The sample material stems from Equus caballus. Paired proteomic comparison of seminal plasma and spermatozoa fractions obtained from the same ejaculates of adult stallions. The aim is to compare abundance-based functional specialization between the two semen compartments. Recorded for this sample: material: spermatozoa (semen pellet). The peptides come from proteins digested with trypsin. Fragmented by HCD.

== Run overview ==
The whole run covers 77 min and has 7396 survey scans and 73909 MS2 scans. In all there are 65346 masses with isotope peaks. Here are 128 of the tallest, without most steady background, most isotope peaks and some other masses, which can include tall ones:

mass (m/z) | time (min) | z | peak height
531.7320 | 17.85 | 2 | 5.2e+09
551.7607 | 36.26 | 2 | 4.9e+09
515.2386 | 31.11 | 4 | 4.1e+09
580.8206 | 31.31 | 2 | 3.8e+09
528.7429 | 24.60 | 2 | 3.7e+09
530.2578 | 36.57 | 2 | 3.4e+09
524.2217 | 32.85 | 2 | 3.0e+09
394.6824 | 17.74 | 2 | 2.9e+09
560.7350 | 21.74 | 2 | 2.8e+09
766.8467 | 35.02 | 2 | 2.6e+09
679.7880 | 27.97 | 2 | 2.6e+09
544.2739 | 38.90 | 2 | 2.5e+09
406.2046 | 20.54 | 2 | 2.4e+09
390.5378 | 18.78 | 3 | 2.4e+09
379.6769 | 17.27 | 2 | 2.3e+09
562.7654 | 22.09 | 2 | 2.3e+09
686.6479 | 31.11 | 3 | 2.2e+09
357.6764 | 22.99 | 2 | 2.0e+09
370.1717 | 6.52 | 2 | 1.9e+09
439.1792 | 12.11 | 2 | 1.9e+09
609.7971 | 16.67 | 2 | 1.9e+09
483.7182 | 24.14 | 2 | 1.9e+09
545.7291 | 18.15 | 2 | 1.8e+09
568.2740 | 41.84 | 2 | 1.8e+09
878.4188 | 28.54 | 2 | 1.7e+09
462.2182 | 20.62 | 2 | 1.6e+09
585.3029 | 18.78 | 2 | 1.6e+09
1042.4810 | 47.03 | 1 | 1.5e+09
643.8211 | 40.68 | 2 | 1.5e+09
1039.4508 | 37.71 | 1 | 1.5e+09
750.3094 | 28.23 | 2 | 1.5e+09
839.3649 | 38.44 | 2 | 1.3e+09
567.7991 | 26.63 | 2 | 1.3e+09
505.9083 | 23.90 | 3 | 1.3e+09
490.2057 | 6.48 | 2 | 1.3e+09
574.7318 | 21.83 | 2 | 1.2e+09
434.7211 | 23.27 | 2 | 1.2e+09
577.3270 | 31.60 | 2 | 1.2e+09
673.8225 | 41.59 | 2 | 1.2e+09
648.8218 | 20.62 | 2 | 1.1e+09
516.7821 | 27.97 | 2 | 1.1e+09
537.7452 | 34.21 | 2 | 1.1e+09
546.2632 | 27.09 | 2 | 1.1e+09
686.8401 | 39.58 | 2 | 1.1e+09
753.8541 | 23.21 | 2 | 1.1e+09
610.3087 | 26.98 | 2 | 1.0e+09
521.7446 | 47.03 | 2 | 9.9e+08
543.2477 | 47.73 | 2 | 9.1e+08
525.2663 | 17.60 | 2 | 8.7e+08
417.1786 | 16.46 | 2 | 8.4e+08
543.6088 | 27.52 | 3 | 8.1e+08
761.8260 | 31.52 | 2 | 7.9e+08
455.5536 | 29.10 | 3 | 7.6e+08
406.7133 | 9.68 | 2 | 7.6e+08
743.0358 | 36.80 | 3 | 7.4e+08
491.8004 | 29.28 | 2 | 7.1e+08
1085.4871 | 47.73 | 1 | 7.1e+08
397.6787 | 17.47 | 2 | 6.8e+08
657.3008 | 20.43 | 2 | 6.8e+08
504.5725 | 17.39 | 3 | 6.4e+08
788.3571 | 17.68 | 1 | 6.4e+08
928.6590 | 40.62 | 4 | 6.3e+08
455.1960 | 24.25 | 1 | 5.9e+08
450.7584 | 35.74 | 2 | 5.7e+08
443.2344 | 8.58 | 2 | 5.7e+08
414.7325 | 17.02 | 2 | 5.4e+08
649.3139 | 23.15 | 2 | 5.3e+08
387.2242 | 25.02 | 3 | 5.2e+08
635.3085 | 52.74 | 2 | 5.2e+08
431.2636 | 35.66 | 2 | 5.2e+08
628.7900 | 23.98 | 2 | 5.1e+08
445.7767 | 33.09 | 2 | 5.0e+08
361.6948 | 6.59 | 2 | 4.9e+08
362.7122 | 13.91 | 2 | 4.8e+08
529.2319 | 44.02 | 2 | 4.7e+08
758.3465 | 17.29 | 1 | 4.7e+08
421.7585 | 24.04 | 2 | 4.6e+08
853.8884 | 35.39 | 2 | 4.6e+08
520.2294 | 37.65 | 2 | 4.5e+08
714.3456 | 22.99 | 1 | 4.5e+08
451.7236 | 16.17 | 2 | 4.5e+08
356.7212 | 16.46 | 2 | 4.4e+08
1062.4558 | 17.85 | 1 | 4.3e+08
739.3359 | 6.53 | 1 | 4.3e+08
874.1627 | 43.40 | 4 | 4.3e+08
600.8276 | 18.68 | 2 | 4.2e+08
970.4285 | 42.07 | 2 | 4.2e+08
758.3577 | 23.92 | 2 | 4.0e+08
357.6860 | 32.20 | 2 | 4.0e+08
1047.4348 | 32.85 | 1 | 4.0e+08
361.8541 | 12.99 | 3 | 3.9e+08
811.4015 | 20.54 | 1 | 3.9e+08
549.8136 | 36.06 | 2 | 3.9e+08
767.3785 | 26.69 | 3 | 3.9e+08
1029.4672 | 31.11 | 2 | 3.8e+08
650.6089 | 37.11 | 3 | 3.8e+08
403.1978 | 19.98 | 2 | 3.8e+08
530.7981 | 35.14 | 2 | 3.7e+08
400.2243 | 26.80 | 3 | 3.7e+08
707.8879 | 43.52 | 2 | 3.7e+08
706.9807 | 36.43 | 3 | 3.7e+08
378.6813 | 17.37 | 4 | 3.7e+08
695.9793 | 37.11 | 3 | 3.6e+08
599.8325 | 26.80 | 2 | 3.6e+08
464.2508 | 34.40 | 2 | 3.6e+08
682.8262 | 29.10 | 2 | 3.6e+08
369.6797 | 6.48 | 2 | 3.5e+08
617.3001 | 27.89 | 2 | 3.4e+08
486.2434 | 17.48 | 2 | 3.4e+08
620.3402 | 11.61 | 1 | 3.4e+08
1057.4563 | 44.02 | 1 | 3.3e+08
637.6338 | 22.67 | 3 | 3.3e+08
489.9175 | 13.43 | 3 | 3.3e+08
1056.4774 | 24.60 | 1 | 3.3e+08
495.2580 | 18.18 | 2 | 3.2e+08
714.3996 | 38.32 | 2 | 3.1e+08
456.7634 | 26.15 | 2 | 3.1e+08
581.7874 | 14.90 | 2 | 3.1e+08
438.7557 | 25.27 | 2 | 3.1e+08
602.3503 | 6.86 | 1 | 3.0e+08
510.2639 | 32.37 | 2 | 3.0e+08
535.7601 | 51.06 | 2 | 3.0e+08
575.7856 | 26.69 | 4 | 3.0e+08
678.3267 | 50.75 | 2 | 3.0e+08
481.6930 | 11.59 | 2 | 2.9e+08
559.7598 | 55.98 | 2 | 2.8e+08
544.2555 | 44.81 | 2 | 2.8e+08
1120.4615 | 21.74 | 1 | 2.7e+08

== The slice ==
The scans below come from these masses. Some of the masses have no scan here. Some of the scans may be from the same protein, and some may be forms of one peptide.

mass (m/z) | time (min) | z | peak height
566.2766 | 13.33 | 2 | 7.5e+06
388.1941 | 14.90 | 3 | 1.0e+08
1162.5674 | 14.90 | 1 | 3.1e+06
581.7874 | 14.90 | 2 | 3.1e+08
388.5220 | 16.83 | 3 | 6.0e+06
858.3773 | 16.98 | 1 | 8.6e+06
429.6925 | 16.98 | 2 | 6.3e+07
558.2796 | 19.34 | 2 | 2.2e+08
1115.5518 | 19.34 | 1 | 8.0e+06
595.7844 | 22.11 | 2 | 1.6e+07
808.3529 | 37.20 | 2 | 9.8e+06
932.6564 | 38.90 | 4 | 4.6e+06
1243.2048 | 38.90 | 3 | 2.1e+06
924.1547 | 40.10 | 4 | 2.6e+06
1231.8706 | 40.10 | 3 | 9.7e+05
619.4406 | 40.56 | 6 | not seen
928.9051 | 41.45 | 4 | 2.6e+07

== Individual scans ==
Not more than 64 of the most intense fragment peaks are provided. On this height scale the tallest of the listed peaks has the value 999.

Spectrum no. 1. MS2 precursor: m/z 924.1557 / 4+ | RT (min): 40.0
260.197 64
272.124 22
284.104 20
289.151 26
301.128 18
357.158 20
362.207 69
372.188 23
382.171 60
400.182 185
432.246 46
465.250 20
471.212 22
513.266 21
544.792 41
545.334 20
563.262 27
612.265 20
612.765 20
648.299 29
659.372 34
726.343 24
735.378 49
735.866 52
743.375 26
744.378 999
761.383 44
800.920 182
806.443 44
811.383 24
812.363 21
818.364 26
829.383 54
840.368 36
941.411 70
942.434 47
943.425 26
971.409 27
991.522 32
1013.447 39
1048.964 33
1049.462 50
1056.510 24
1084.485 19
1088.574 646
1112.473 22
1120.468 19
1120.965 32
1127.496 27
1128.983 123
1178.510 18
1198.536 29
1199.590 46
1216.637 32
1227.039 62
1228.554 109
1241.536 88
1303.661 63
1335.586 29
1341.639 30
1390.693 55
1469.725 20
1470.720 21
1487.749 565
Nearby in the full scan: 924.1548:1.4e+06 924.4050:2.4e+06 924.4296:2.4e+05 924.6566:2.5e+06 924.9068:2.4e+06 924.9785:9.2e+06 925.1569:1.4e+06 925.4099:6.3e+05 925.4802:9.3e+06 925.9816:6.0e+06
Peptide candidates:
1. DVLHC(+57.02)TNTWNPVC(+57.02)ATD(-18.01)DITYHNIC(+57.02)TFC(+57.02)QQK: 0.25
2. DVLHC(+57.02)TNTWNPVC(+57.02)ATDD(-18.01)ITYHNIC(+57.02)TFC(+57.02)QQK: 0.25
3. DVLHC(+57.02)TNTWNPVC(+57.02)ATDDIT(-18.01)YHNIC(+57.02)TFC(+57.02)QQK: 0.20
4. DVLHC(+57.02)TNTWNPVC(+57.02)AT(-18.01)DDITYHNIC(+57.02)TFC(+57.02)QQK: 0.20
Source protein: Kazal-like domain-containing protein (LOC106781590, A0A3Q2I1A3)
Labelled peaks, taking the likeliest candidate: {"1128.983": "y18^2+", "1241.536": "b10", "941.411": "b8", "1227.039": "y20^2+", "1049.462": "y17^2+ M+1", "1013.447": "y16^2+", "840.368": "b7", "1048.964": "y17^2+", "1120.965": "y18-NH3^2+ M+1", "1335.586": "y10", "1198.536": "y9", "1127.496": "b9", "971.409": "y7", "563.262": "y4", "818.364": "y20^3+", "811.383": "y6", "471.212": "b8^2+", "612.765": "b10-NH3^2+", "612.265": "b10-H2O^2+", "465.250": "b4", "1084.485": "y8", "1120.468": "y18-NH3^2+", "1178.510": "y19^2+"}

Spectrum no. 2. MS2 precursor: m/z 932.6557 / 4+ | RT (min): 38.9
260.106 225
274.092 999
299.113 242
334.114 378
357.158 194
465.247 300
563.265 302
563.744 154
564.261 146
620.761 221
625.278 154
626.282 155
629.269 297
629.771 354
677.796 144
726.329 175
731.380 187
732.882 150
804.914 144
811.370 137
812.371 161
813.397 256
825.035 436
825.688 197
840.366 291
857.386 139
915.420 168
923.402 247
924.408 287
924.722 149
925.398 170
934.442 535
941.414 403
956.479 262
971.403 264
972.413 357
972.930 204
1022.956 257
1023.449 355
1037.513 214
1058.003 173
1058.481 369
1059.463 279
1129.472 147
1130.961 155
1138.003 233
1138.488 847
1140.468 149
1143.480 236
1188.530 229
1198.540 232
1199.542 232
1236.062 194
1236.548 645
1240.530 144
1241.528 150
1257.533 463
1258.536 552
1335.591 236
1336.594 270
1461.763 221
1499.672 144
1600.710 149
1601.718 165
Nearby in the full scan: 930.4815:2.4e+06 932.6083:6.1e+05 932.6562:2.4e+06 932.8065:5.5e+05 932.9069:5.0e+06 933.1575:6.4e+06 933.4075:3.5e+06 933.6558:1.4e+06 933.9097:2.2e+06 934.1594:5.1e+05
Peptide candidates:
1. DVLHC(+57.02)TNTW(+15.99)NPVC(+57.02)ATDDITYHNIC(+57.02)TFC(+57.02)QQK: 0.40
2. anything else: 0.60
Source protein: Kazal-like domain-containing protein (LOC106781590, A0A3Q2I1A3), if the peptide is right
Labelled peaks: {"1258.536": "b10 M+1", "1257.533": "b10", "941.414": "b8", "629.771": "b10^2+ M+1", "563.265": "y4", "465.247": "b4", "629.269": "b10^2+", "840.366": "b7", "924.408": "b8-H2O M+1", "1336.594": "b11-H2O", "971.403": "y7", "923.402": "b8-H2O", "1143.480": "b9", "1335.591": "y10", "1138.003": "y18^2+", "1198.540": "y9", "1199.542": "y9 M+1", "620.761": "b10-NH3^2+", "1236.062": "y20^2+", "357.158": "internal-PVC(+57.02)", "726.329": "b6", "812.371": "a7", "563.744": "b9-NH3^2+", "625.278": "b5", "1241.528": "b10-NH3 M+1", "1129.472": "y18-NH3^2+", "1240.530": "b10-NH3", "677.796": "b11^2+", "811.370": "y6"}

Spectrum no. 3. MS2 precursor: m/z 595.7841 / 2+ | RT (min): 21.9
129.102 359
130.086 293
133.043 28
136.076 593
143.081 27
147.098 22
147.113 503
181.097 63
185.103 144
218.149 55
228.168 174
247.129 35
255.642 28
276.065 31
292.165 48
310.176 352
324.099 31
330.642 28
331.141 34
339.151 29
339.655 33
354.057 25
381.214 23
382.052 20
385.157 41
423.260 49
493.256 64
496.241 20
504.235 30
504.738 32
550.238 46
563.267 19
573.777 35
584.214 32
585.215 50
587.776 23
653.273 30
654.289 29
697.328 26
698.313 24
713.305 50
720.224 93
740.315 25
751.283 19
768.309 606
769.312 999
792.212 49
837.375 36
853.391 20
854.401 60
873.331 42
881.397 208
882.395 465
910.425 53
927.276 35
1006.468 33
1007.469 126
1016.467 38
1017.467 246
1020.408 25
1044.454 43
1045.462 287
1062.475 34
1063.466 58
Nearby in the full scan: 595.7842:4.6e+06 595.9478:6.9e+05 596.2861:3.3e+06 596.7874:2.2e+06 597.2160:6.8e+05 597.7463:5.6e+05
Peptide candidates:
1. (+27.99)-RPPNC(+57.02)DIYK: 0.85
2. anything else: 0.15
Source protein: Kazal-like domain-containing protein (LOC106781590, A0A3Q2I1A3)
Labelled peaks: {"768.309": "b6", "136.076": "imm Y", "147.113": "y1", "129.102": "y1-H2O", "310.176": "y2", "130.086": "y1-NH3", "881.397": "b7", "185.103": "b1", "493.256": "b4", "423.260": "y3", "292.165": "y2-H2O", "1044.454": "b8", "1016.467": "a8", "247.129": "b4^2+", "1006.468": "y8", "584.214": "internal-PPNC(+57.02)D", "276.065": "internal-C(+57.02)D", "133.043": "imm C(cam)", "740.315": "a6", "698.313": "y5", "751.283": "b6-NH3"}

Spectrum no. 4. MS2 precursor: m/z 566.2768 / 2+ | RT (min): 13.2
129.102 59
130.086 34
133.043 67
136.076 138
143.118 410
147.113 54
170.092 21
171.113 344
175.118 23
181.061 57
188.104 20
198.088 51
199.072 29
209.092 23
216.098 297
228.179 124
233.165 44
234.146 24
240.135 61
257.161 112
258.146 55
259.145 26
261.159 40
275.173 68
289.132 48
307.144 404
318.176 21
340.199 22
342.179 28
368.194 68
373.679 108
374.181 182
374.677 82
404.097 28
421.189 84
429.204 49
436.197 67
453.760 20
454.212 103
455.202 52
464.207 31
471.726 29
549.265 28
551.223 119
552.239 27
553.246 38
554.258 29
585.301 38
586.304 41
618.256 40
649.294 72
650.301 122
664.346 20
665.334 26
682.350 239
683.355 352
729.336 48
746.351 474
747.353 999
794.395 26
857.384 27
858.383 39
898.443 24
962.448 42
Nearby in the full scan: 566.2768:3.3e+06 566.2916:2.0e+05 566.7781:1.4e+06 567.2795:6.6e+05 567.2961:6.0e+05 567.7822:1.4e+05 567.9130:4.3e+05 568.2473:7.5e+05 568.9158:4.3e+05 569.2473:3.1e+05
Peptide candidates:
1. GLSQPPSM(+15.99)GNK: 0.99
Source protein: Kazal-like domain-containing protein (LOC106781590, A0A3Q2I1A3)
Labelled peaks: {"746.351": "y7", "143.118": "a2", "171.113": "b2", "682.350": "y7-CH4SO", "373.679": "y7^2+", "649.294": "y6", "368.194": "b4-H2O", "240.135": "b3-H2O", "129.102": "y1-H2O", "258.146": "b3", "147.113": "y1", "729.336": "y7-NH3", "261.159": "y2", "585.301": "y6-CH4SO", "130.086": "y1-NH3", "552.239": "y5", "857.384": "y8-NH3", "318.176": "y3"}

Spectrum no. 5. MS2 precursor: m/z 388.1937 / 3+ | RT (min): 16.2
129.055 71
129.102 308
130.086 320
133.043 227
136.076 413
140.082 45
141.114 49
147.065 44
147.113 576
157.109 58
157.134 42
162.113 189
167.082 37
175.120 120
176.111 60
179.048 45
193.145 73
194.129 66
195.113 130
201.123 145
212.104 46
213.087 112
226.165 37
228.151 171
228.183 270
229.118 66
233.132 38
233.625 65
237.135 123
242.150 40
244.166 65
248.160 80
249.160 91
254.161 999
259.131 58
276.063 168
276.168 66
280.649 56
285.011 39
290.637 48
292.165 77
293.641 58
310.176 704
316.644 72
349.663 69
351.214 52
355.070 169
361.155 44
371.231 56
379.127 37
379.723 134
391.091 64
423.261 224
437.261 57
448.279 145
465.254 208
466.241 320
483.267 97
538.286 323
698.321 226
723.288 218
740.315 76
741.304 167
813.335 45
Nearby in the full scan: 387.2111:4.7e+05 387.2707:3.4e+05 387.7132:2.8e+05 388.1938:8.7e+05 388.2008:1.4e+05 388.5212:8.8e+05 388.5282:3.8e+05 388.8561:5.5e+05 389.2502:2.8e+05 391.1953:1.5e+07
Compared with scan 3, this peptide measures about 27.99 Da lighter. Recurring here: scan 3's y1, y2, y3 and y5. Shifted by that mass, divided by the ion's charge: scan 3's b4 to 465.254, b4^2+ to 233.132, b6 to 740.315.
Peptide candidates:
1. RPPNC(+57.02)DIYK: 0.99
Source protein: Kazal-like domain-containing protein (LOC106781590, A0A3Q2I1A3)
Labelled peaks: {"254.161": "b2", "310.176": "y2", "147.113": "y1", "136.076": "imm Y", "538.286": "y4", "130.086": "y1-NH3", "129.102": "y1-H2O", "133.043": "imm C(cam)", "698.321": "y5", "423.261": "y3", "723.288": "b6-NH3", "465.254": "b4", "276.063": "internal-C(+57.02)D", "201.123": "internal-DI-CO", "195.113": "internal-PP", "237.135": "b2-NH3", "292.165": "y2-H2O", "740.315": "b6", "349.663": "y5^2+", "229.118": "internal-DI", "176.111": "b3^2+", "437.261": "a4", "351.214": "b3", "212.104": "internal-PN", "233.132": "b4^2+", "226.165": "a2"}

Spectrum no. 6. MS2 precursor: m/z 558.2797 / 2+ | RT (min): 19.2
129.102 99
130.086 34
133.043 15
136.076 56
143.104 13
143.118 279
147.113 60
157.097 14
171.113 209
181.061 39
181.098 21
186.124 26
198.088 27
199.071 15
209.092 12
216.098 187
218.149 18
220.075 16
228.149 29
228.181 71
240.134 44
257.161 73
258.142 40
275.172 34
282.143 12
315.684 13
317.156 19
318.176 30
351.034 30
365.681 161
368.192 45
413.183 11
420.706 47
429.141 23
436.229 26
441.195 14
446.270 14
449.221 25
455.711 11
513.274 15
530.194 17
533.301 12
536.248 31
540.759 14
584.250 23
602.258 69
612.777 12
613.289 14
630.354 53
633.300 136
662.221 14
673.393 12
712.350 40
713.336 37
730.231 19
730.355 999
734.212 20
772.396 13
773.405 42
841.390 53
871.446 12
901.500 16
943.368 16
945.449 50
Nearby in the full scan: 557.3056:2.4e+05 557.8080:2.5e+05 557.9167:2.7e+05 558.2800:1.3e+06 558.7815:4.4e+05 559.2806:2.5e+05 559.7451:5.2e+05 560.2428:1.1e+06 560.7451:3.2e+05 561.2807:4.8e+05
Relative to scan 4, this peptide measures about 15.99 Da lighter. Shared peaks include that scan's b2, b3, y1 and y3. Moved by the same mass, divided by the ion's charge: that scan's y5 to 536.248, y6 to 633.300, y7 to 730.355, y7^2+ to 365.681.
Peptide candidates:
1. GLSQPPSMGNK: 0.99
Source protein: Kazal-like domain-containing protein (LOC106781590, A0A3Q2I1A3)
Labelled peaks: {"730.355": "y7", "143.118": "a2", "171.113": "b2", "216.098": "internal-SQ", "365.681": "y7^2+", "633.300": "y6", "129.102": "y1-H2O", "147.113": "y1", "841.390": "y8-NH3", "945.449": "y9", "420.706": "y8-H2O^2+", "368.192": "b4-H2O", "240.134": "b3-H2O", "258.142": "b3", "712.350": "y7-H2O", "713.336": "y7-NH3", "130.086": "y1-NH3", "536.248": "y5", "318.176": "y3", "198.088": "internal-SQ-H2O", "449.221": "y4", "584.250": "internal-PPSMGN", "317.156": "y6^2+", "282.143": "internal-PPS", "413.183": "internal-PPSM"}

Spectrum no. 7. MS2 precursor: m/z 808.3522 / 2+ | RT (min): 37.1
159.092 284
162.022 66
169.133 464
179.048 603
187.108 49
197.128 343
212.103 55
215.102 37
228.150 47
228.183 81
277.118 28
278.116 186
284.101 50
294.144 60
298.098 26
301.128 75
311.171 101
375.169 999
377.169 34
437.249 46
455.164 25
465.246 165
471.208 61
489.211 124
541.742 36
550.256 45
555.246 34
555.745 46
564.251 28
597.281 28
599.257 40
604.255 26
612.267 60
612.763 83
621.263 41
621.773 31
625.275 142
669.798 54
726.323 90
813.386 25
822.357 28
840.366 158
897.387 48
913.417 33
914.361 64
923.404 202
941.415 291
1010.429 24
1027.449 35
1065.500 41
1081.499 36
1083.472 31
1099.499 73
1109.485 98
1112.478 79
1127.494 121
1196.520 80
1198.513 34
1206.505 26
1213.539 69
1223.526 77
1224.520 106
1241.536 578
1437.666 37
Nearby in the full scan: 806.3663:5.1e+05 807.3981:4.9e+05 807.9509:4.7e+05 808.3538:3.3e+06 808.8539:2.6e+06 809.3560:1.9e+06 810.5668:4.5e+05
Peptide candidates:
1. DVLHC(+57.02)TNTWNPVC(+57.02): 0.99
Source protein: Kazal-like domain-containing protein (LOC106781590, A0A3Q2I1A3)
Labelled peaks: {"375.169": "y3", "179.048": "y1", "1241.536": "b10", "169.133": "internal-PV-CO", "197.128": "internal-PV", "941.415": "b8", "159.092": "imm W", "923.404": "b8-H2O", "278.116": "y2", "465.246": "b4", "840.366": "b7", "625.275": "b5", "489.211": "y4", "1127.494": "b9", "1224.520": "b10-NH3", "311.171": "internal-NPV", "1109.485": "b9-H2O", "726.323": "b6", "612.763": "b10-NH3^2+", "1223.526": "b10-H2O", "301.128": "internal-WN", "1099.499": "a9", "1213.539": "a10", "471.208": "b8^2+", "612.267": "b10-H2O^2+", "212.103": "internal-NP", "669.798": "b11^2+", "187.108": "a2", "555.745": "b9-H2O^2+ M+1", "437.249": "a4", "1437.666": "b12", "215.102": "b2", "555.246": "b9-H2O^2+", "913.417": "a8", "822.357": "b7-H2O", "597.281": "a5", "564.251": "b9^2+", "298.098": "internal-HC(+57.02)"}

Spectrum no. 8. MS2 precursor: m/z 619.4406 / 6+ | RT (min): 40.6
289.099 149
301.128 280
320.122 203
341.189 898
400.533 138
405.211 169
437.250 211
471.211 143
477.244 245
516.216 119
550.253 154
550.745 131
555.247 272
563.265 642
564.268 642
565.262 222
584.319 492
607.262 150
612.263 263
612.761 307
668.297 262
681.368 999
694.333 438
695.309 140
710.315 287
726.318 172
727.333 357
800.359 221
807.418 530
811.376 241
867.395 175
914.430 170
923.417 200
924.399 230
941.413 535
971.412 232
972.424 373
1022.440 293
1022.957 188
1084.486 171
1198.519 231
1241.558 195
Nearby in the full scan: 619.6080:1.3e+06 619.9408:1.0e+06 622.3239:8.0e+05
Against scan 7, the neutral mass is about 2095.91 Da heavier. The peaks in common include that scan's b6, b8, b8^2+ and b10.
Peptide candidates:
1. DVLHC(+57.02)TNTWNPVC(+57.02)ATDDITYHNIC(+57.02)TFC(+57.02)QQK: 0.90
Source protein: Kazal-like domain-containing protein (LOC106781590, A0A3Q2I1A3)
Labelled peaks: {"563.265": "y4", "941.413": "b8", "612.761": "b10-NH3^2+", "1022.440": "y16^2+", "710.315": "y5", "301.128": "internal-WN", "555.247": "b9-H2O^2+", "612.263": "b10-H2O^2+", "668.297": "y10^2+", "811.376": "y6", "971.412": "y7", "1198.519": "y9", "924.399": "y22^3+", "800.359": "y12^2+", "923.417": "b8-H2O", "1241.558": "b10", "726.318": "b6", "1084.486": "y8", "607.262": "b5-H2O", "471.211": "b8^2+", "516.216": "internal-NTWN"}

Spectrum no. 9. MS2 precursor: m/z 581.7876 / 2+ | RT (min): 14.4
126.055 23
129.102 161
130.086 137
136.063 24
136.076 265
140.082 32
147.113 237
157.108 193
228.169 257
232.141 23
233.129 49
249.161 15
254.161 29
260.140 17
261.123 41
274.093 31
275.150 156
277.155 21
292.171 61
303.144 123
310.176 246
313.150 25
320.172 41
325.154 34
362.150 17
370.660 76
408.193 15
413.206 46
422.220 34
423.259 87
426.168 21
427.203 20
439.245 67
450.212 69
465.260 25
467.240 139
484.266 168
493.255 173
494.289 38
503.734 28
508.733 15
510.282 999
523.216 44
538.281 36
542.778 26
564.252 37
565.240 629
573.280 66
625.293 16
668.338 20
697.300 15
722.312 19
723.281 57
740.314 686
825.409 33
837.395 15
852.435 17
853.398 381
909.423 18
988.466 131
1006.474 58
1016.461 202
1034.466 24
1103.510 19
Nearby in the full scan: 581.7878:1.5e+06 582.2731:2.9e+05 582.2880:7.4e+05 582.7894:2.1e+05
The same neutral mass as scan 5, at another charge, but 2 min earlier. Shared peaks include that scan's b2, b4, b4^2+, b6, y1, y2, y3 and y4.
Peptide candidates:
1. RPPNC(+57.02)DIYK: 0.99
Source protein: Kazal-like domain-containing protein (LOC106781590, A0A3Q2I1A3)
Labelled peaks: {"740.314": "b6", "853.398": "b7", "136.076": "imm Y", "310.176": "y2", "147.113": "y1", "1016.461": "b8", "129.102": "y1-H2O", "130.086": "y1-NH3", "988.466": "a8", "423.259": "y3", "370.660": "b6^2+", "573.280": "p-NH3^2+", "1006.474": "y8", "723.281": "b6-NH3", "233.129": "b4^2+", "538.281": "y4", "254.161": "b2", "503.734": "y8^2+", "313.150": "b5^2+", "465.260": "b4", "277.155": "internal-IY", "427.203": "b7^2+", "722.312": "b6-H2O", "909.423": "y7", "362.150": "b6-NH3^2+", "625.293": "b5", "508.733": "b8^2+", "697.300": "internal-PPNC(+57.02)DI", "249.161": "internal-IY-CO"}

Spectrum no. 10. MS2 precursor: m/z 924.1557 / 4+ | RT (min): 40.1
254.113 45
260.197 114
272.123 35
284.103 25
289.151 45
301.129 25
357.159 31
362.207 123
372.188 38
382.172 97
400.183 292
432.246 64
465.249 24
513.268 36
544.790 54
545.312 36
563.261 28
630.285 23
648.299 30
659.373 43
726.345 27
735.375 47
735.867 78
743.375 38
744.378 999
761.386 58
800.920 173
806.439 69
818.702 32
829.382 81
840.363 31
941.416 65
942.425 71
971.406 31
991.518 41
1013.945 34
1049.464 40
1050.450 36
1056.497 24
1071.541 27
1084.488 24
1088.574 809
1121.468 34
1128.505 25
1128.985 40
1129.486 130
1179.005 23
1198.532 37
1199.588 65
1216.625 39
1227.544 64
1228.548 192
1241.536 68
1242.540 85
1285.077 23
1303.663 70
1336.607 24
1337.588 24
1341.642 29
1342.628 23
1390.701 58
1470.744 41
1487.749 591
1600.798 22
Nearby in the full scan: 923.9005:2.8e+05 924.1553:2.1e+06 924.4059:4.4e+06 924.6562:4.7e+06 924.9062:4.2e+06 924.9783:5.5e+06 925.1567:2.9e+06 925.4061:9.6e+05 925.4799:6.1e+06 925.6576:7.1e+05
Peptide candidates:
1. DVLHC(+57.02)TNTWNPVC(+57.02)ATD(-18.01)DITYHNIC(+57.02)TFC(+57.02)QQK: 0.10
2. DVLHC(+57.02)TNTWNPVC(+57.02)ATDD(-18.01)ITYHNIC(+57.02)TFC(+57.02)QQK: 0.10
3. DVLHC(+57.02)TNTWNPVC(+57.02)ATDDIT(-18.01)YHNIC(+57.02)TFC(+57.02)QQK: 0.10
4. DVLHC(+57.02)TNTWNPVC(+57.02)AT(-18.01)DDITYHNIC(+57.02)TFC(+57.02)QQK: 0.10
5. anything else: 0.60
Source protein: Kazal-like domain-containing protein (LOC106781590, A0A3Q2I1A3), if the peptide is right
Labelled peaks, taking the likeliest candidate: {"1242.540": "b10 M+1", "942.425": "b8 M+1", "1241.536": "b10", "941.416": "b8", "1128.985": "y18^2+", "1198.532": "y9", "840.363": "b7", "971.406": "y7", "563.261": "y4", "465.249": "b4", "1084.488": "y8"}

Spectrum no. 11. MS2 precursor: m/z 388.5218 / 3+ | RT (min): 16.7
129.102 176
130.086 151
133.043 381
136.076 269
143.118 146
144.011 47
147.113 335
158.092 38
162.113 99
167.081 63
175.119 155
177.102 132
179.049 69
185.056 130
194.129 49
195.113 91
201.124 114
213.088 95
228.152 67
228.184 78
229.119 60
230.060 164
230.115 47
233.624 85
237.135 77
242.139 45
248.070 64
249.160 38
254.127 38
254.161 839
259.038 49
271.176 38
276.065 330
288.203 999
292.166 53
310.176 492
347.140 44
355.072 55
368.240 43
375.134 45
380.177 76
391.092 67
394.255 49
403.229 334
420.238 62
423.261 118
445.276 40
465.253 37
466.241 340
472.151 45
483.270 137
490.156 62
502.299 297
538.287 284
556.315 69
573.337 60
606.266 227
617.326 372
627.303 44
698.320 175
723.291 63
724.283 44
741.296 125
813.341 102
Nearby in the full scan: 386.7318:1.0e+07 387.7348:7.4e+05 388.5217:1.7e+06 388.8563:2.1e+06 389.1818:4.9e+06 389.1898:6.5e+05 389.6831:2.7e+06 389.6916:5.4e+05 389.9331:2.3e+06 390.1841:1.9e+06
Relative to scan 9, the neutral mass is about 0.98 Da heavier. Recurring here: scan 9's b2, y1, y2, y3 and y4. Shifted by that mass, divided by the ion's charge: that scan's b4 to 466.241, b4^2+ to 233.624, b6 to 741.296.
Peptide candidates:
1. RPPN(+0.98)C(+57.02)DIYK: 0.99
Source protein: Kazal-like domain-containing protein (LOC106781590, A0A3Q2I1A3)
Labelled peaks: {"254.161": "b2", "310.176": "y2", "133.043": "imm C(cam)", "466.241": "b4", "147.113": "y1", "538.287": "y4", "136.076": "imm Y", "129.102": "y1-H2O", "698.320": "y5", "130.086": "y1-NH3", "741.296": "b6", "423.261": "y3", "813.341": "y6", "233.624": "b4^2+", "237.135": "b2-NH3", "391.092": "internal-N(+0.98)C(+57.02)D", "723.291": "b6-H2O", "292.166": "y2-H2O"}

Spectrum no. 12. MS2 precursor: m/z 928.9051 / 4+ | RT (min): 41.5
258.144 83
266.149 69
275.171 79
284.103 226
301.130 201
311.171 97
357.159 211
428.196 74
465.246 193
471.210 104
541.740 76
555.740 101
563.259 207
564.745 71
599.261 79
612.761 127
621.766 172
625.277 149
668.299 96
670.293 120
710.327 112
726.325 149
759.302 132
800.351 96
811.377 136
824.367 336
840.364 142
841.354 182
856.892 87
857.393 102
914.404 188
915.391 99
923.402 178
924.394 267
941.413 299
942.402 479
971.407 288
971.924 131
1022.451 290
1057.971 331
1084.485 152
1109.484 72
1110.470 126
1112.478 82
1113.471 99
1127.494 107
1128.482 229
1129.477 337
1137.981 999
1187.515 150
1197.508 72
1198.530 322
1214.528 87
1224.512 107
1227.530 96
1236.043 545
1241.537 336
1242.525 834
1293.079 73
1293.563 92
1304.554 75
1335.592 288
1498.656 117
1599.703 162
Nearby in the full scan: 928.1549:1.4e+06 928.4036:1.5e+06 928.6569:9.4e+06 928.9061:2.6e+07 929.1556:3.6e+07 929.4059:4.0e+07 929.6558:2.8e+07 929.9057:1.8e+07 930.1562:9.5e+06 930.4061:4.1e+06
Against scan 8, this peptide measures about 0.99 Da heavier. The peaks in common include that scan's y5, y6, y7, y8, y9, y10^2+, y12^2+ and y16^2+. Shifted by that mass: that scan's b10 to 1242.525.
Peptide candidates:
1. DVLHC(+57.02)TNTWN(+0.98)PVC(+57.02)ATDDITYHNIC(+57.02)TFC(+57.02)QQK: 0.90
Source protein: Kazal-like domain-containing protein (LOC106781590, A0A3Q2I1A3)
Labelled peaks: {"1137.981": "y18^2+", "1242.525": "b10", "1236.043": "y20^2+", "1129.477": "y18-NH3^2+", "824.367": "y20^3+", "1057.971": "y17^2+", "1198.530": "y9", "941.413": "b8", "1022.451": "y16^2+", "1335.592": "y10", "971.407": "y7", "924.394": "p-H2O^4+", "357.159": "internal-PVC(+57.02)", "563.259": "y4", "301.130": "internal-YH", "465.246": "b4", "914.404": "y14^2+", "923.402": "b8-H2O", "621.766": "b10^2+", "1599.703": "y12", "1084.485": "y8", "1187.515": "y19^2+", "726.325": "b6", "625.277": "b5", "840.364": "b7", "811.377": "y6", "971.924": "y15^2+", "612.761": "b10-H2O^2+", "1110.470": "b9-NH3", "670.293": "b11^2+", "1498.656": "y11", "710.327": "y5", "1224.512": "b10-H2O", "1127.494": "b9", "471.210": "b8^2+", "857.393": "y13^2+ M+1", "555.740": "b9-NH3^2+", "1227.530": "y20-NH3^2+", "800.351": "y12^2+", "668.299": "y10^2+", "1293.563": "y21^2+", "856.892": "y13^2+", "1214.528": "a10", "258.144": "y2-NH3", "275.171": "y2", "428.196": "internal-PVC(+57.02)A", "1109.484": "b9-H2O"}

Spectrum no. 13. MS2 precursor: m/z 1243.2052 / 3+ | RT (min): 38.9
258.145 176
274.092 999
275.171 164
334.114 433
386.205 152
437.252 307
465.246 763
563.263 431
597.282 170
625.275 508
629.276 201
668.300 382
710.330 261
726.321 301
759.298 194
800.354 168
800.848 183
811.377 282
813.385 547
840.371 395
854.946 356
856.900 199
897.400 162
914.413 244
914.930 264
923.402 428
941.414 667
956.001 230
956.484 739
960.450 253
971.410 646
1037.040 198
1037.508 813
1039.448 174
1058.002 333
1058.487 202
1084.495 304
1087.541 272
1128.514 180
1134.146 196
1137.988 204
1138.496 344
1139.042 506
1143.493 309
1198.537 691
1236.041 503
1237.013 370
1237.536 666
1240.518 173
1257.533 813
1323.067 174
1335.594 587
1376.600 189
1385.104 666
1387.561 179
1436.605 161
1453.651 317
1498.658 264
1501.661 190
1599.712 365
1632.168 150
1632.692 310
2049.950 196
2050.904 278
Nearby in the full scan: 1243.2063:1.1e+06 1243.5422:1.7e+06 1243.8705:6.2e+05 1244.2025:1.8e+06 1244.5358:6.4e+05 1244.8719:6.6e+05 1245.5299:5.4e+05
Compared with scan 8, the neutral mass is about 15.99 Da heavier. The peaks in common include scan 8's y4, y5, y6, y7, y8, y9, y10^2+ and y12^2+. Moved by the same mass: that scan's b10 to 1257.533.
Peptide candidates:
1. DVLHC(+57.02)TNTW(+15.99)NPVC(+57.02)ATDDITYHNIC(+57.02)TFC(+57.02)QQK: 0.90
Source protein: Kazal-like domain-containing protein (LOC106781590, A0A3Q2I1A3)
Labelled peaks: {"1257.533": "b10", "465.246": "b4", "1198.537": "y9", "941.414": "b8", "1237.536": "p-NH3^3+", "1385.104": "y22-H2O^2+", "971.410": "y7", "1335.594": "y10", "625.275": "b5", "1236.041": "y20^2+", "563.263": "y4", "923.402": "b8-H2O", "840.371": "b7", "668.300": "y10^2+", "1599.712": "y12", "1138.496": "y18^2+ M+1", "1453.651": "b12", "1143.493": "b9", "437.252": "a4", "1084.495": "y8", "726.321": "b6", "811.377": "y6", "1498.658": "y11", "710.330": "y5", "914.413": "y14^2+", "1137.988": "y18^2+", "629.276": "b10^2+", "856.900": "y13^2+", "1134.146": "y27^3+", "1501.661": "y24^2+", "258.145": "y2-NH3", "1240.518": "b10-NH3", "597.282": "a5", "800.354": "y12^2+", "275.171": "y2", "386.205": "y3-NH3", "1632.168": "y26^2+"}

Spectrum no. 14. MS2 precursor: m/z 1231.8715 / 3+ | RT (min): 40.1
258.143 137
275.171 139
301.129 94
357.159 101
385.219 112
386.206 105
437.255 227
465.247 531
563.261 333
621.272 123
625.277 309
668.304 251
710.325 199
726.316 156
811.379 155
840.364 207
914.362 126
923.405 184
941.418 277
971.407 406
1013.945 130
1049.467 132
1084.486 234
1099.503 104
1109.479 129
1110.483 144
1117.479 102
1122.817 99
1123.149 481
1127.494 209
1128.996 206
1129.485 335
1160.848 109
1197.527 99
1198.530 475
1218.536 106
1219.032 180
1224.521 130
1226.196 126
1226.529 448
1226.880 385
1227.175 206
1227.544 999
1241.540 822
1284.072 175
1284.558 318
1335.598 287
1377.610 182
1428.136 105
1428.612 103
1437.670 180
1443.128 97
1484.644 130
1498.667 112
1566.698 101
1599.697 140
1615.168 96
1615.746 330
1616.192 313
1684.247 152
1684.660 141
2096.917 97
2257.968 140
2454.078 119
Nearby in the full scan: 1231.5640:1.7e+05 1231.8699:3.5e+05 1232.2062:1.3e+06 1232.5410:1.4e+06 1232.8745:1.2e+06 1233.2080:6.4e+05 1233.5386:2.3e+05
Peptide candidates:
1. DVLHC(+57.02)TNTWNPVC(+57.02)ATD(-18.01)DITYHNIC(+57.02)TFC(+57.02)QQK: 0.30
2. DVLHC(+57.02)TNTWNPVC(+57.02)ATDD(-18.01)ITYHNIC(+57.02)TFC(+57.02)QQK: 0.30
3. DVLHC(+57.02)TNTWNPVC(+57.02)AT(-18.01)DDITYHNIC(+57.02)TFC(+57.02)QQK: 0.25
4. anything else: 0.15
Source protein: Kazal-like domain-containing protein (LOC106781590, A0A3Q2I1A3)
Labelled peaks, taking the likeliest candidate: {"1241.540": "b10", "465.247": "b4", "1198.530": "y9", "1226.529": "p-NH3^3+ M+1", "971.407": "y7", "563.261": "y4", "625.277": "b5", "1335.598": "y10", "941.418": "b8", "668.304": "y10^2+", "1084.486": "y8", "1127.494": "b9", "840.364": "b7", "1128.996": "y18^2+", "710.325": "y5", "923.405": "b8-H2O", "1437.670": "b12", "1219.032": "y20-NH3^2+ M+1", "1284.072": "y21^2+", "726.316": "b6", "811.379": "y6", "1110.483": "b9-NH3", "1599.697": "y12", "275.171": "y2", "258.143": "y2-NH3", "1224.521": "b10-NH3", "1484.644": "y24^2+", "1109.479": "b9-H2O", "1226.196": "p-NH3^3+", "621.272": "b10^2+", "1498.667": "y11", "385.219": "y3-H2O", "1218.536": "y20-NH3^2+", "386.206": "y3-NH3", "1099.503": "a9", "357.159": "internal-PVC(+57.02)", "1122.817": "y27^3+", "2096.917": "y17", "1615.168": "y26^2+", "301.129": "internal-WN"}

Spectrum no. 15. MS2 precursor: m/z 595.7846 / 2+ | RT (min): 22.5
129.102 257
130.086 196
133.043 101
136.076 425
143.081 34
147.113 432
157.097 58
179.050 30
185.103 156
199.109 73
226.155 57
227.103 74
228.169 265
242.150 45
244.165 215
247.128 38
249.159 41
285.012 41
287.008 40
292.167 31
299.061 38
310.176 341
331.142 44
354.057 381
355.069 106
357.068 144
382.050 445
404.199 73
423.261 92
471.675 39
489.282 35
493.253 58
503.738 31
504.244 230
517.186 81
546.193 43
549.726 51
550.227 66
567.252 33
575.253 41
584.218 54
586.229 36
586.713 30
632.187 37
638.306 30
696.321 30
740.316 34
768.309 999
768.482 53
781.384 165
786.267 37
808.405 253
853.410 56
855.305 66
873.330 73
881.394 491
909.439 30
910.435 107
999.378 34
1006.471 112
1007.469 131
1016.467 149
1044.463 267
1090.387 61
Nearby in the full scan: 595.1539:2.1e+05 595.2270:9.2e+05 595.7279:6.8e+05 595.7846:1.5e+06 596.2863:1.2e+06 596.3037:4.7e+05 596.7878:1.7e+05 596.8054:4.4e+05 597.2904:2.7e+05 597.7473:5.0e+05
The same precursor as scan 3. The peaks in common include that scan's b4^2+, b6, b7, b8, y1, y2, y3 and y8.
Peptide candidates:
1. (+27.99)-RPPNC(+57.02)DIYK: 0.85
2. anything else: 0.15
Source protein: Kazal-like domain-containing protein (LOC106781590, A0A3Q2I1A3)
Labelled peaks: {"768.309": "b6", "881.394": "b7", "147.113": "y1", "136.076": "imm Y", "310.176": "y2", "1044.463": "b8", "129.102": "y1-H2O", "130.086": "y1-NH3", "185.103": "b1", "1016.467": "a8", "1007.469": "y8 M+1", "1006.471": "y8", "133.043": "imm C(cam)", "423.261": "y3", "493.253": "b4", "584.218": "internal-PPNC(+57.02)D", "247.128": "b4^2+", "740.316": "a6", "292.167": "y2-H2O", "503.738": "y8^2+"}

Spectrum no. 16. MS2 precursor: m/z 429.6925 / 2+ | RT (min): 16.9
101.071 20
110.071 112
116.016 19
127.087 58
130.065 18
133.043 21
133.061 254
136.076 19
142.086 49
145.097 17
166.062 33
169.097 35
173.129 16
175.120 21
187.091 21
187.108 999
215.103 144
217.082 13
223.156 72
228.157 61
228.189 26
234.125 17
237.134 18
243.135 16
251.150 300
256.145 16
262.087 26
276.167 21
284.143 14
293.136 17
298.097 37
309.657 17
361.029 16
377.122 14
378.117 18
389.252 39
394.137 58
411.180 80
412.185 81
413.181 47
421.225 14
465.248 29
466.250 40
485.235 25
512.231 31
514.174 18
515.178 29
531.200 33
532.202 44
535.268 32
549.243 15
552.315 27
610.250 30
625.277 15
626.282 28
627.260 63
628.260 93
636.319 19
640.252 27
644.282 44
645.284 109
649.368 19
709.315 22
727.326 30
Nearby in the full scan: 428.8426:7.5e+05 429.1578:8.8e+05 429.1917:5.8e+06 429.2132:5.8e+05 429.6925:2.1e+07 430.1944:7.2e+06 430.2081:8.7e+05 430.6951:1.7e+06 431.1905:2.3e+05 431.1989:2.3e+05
Compared with scan 7, this peptide measures about 757.32 Da lighter. Recurring here: scan 7's b2, b4 and b5.
Peptide candidates:
1. DVLHC(+57.02)TN: 0.95
Source protein: Kazal-like domain-containing protein (LOC106781590, A0A3Q2I1A3)
Labelled peaks: {"187.108": "a2", "251.150": "internal-LH", "133.061": "y1", "215.103": "b2", "110.071": "imm H", "411.180": "internal-LHC(+57.02)", "223.156": "internal-LH-CO", "627.260": "y5-NH3", "394.137": "y3", "644.282": "y5", "298.097": "internal-HC(+57.02)", "531.200": "y4", "512.231": "internal-LHC(+57.02)T", "465.248": "b4", "262.087": "internal-C(+57.02)T", "133.043": "imm C(cam)", "514.174": "y4-NH3", "625.277": "b5", "217.082": "y2-NH3"}

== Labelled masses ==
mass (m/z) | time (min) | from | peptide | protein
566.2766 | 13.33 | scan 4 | GLSQPPSM(+15.99)GNK | Kazal-like domain-containing protein (A0A3Q2I1A3)
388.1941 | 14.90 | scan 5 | RPPNC(+57.02)DIYK | Kazal-like domain-containing protein (A0A3Q2I1A3)
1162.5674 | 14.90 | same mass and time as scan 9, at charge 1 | RPPNC(+57.02)DIYK | Kazal-like domain-containing protein (A0A3Q2I1A3)
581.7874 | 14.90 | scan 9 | RPPNC(+57.02)DIYK | Kazal-like domain-containing protein (A0A3Q2I1A3)
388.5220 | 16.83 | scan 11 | RPPN(+0.98)C(+57.02)DIYK | Kazal-like domain-containing protein (A0A3Q2I1A3)
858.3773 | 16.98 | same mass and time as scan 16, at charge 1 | DVLHC(+57.02)TN | Kazal-like domain-containing protein (A0A3Q2I1A3)
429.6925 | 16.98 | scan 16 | DVLHC(+57.02)TN | Kazal-like domain-containing protein (A0A3Q2I1A3)
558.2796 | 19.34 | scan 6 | GLSQPPSMGNK | Kazal-like domain-containing protein (A0A3Q2I1A3)
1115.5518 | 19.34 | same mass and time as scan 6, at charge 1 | GLSQPPSMGNK | Kazal-like domain-containing protein (A0A3Q2I1A3)
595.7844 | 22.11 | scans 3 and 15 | (+27.99)-RPPNC(+57.02)DIYK | Kazal-like domain-containing protein (A0A3Q2I1A3)
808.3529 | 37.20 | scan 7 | DVLHC(+57.02)TNTWNPVC(+57.02) | Kazal-like domain-containing protein (A0A3Q2I1A3)
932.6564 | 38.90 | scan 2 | DVLHC(+57.02)TNTW(+15.99)NPVC(+57.02)ATDDITYHNIC(+57.02)TFC(+57.02)QQK (only a guess) | Kazal-like domain-containing protein (A0A3Q2I1A3), if the peptide is right
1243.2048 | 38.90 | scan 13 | DVLHC(+57.02)TNTW(+15.99)NPVC(+57.02)ATDDITYHNIC(+57.02)TFC(+57.02)QQK | Kazal-like domain-containing protein (A0A3Q2I1A3)
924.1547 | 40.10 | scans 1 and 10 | DVLHC(+57.02)TNTWNPVC(+57.02)ATD(-18.01)DITYHNIC(+57.02)TFC(+57.02)QQK (site uncertain) | Kazal-like domain-containing protein (A0A3Q2I1A3)
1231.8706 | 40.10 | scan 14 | DVLHC(+57.02)TNTWNPVC(+57.02)ATD(-18.01)DITYHNIC(+57.02)TFC(+57.02)QQK (site uncertain) | Kazal-like domain-containing protein (A0A3Q2I1A3)
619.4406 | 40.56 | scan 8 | DVLHC(+57.02)TNTWNPVC(+57.02)ATDDITYHNIC(+57.02)TFC(+57.02)QQK | Kazal-like domain-containing protein (A0A3Q2I1A3)
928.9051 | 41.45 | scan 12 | DVLHC(+57.02)TNTWN(+0.98)PVC(+57.02)ATDDITYHNIC(+57.02)TFC(+57.02)QQK | Kazal-like domain-containing protein (A0A3Q2I1A3)

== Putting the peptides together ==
- Scans 1, 3, 4, 5, 6, 7, 8, 9, 11, 12, 13, 14, 15 and 16: 5 peptides of Kazal-like domain-containing protein (LOC106781590, A0A3Q2I1A3). These scans cover residues 104-153 of its 169 residues. Scans 2 and 10 may belong here too.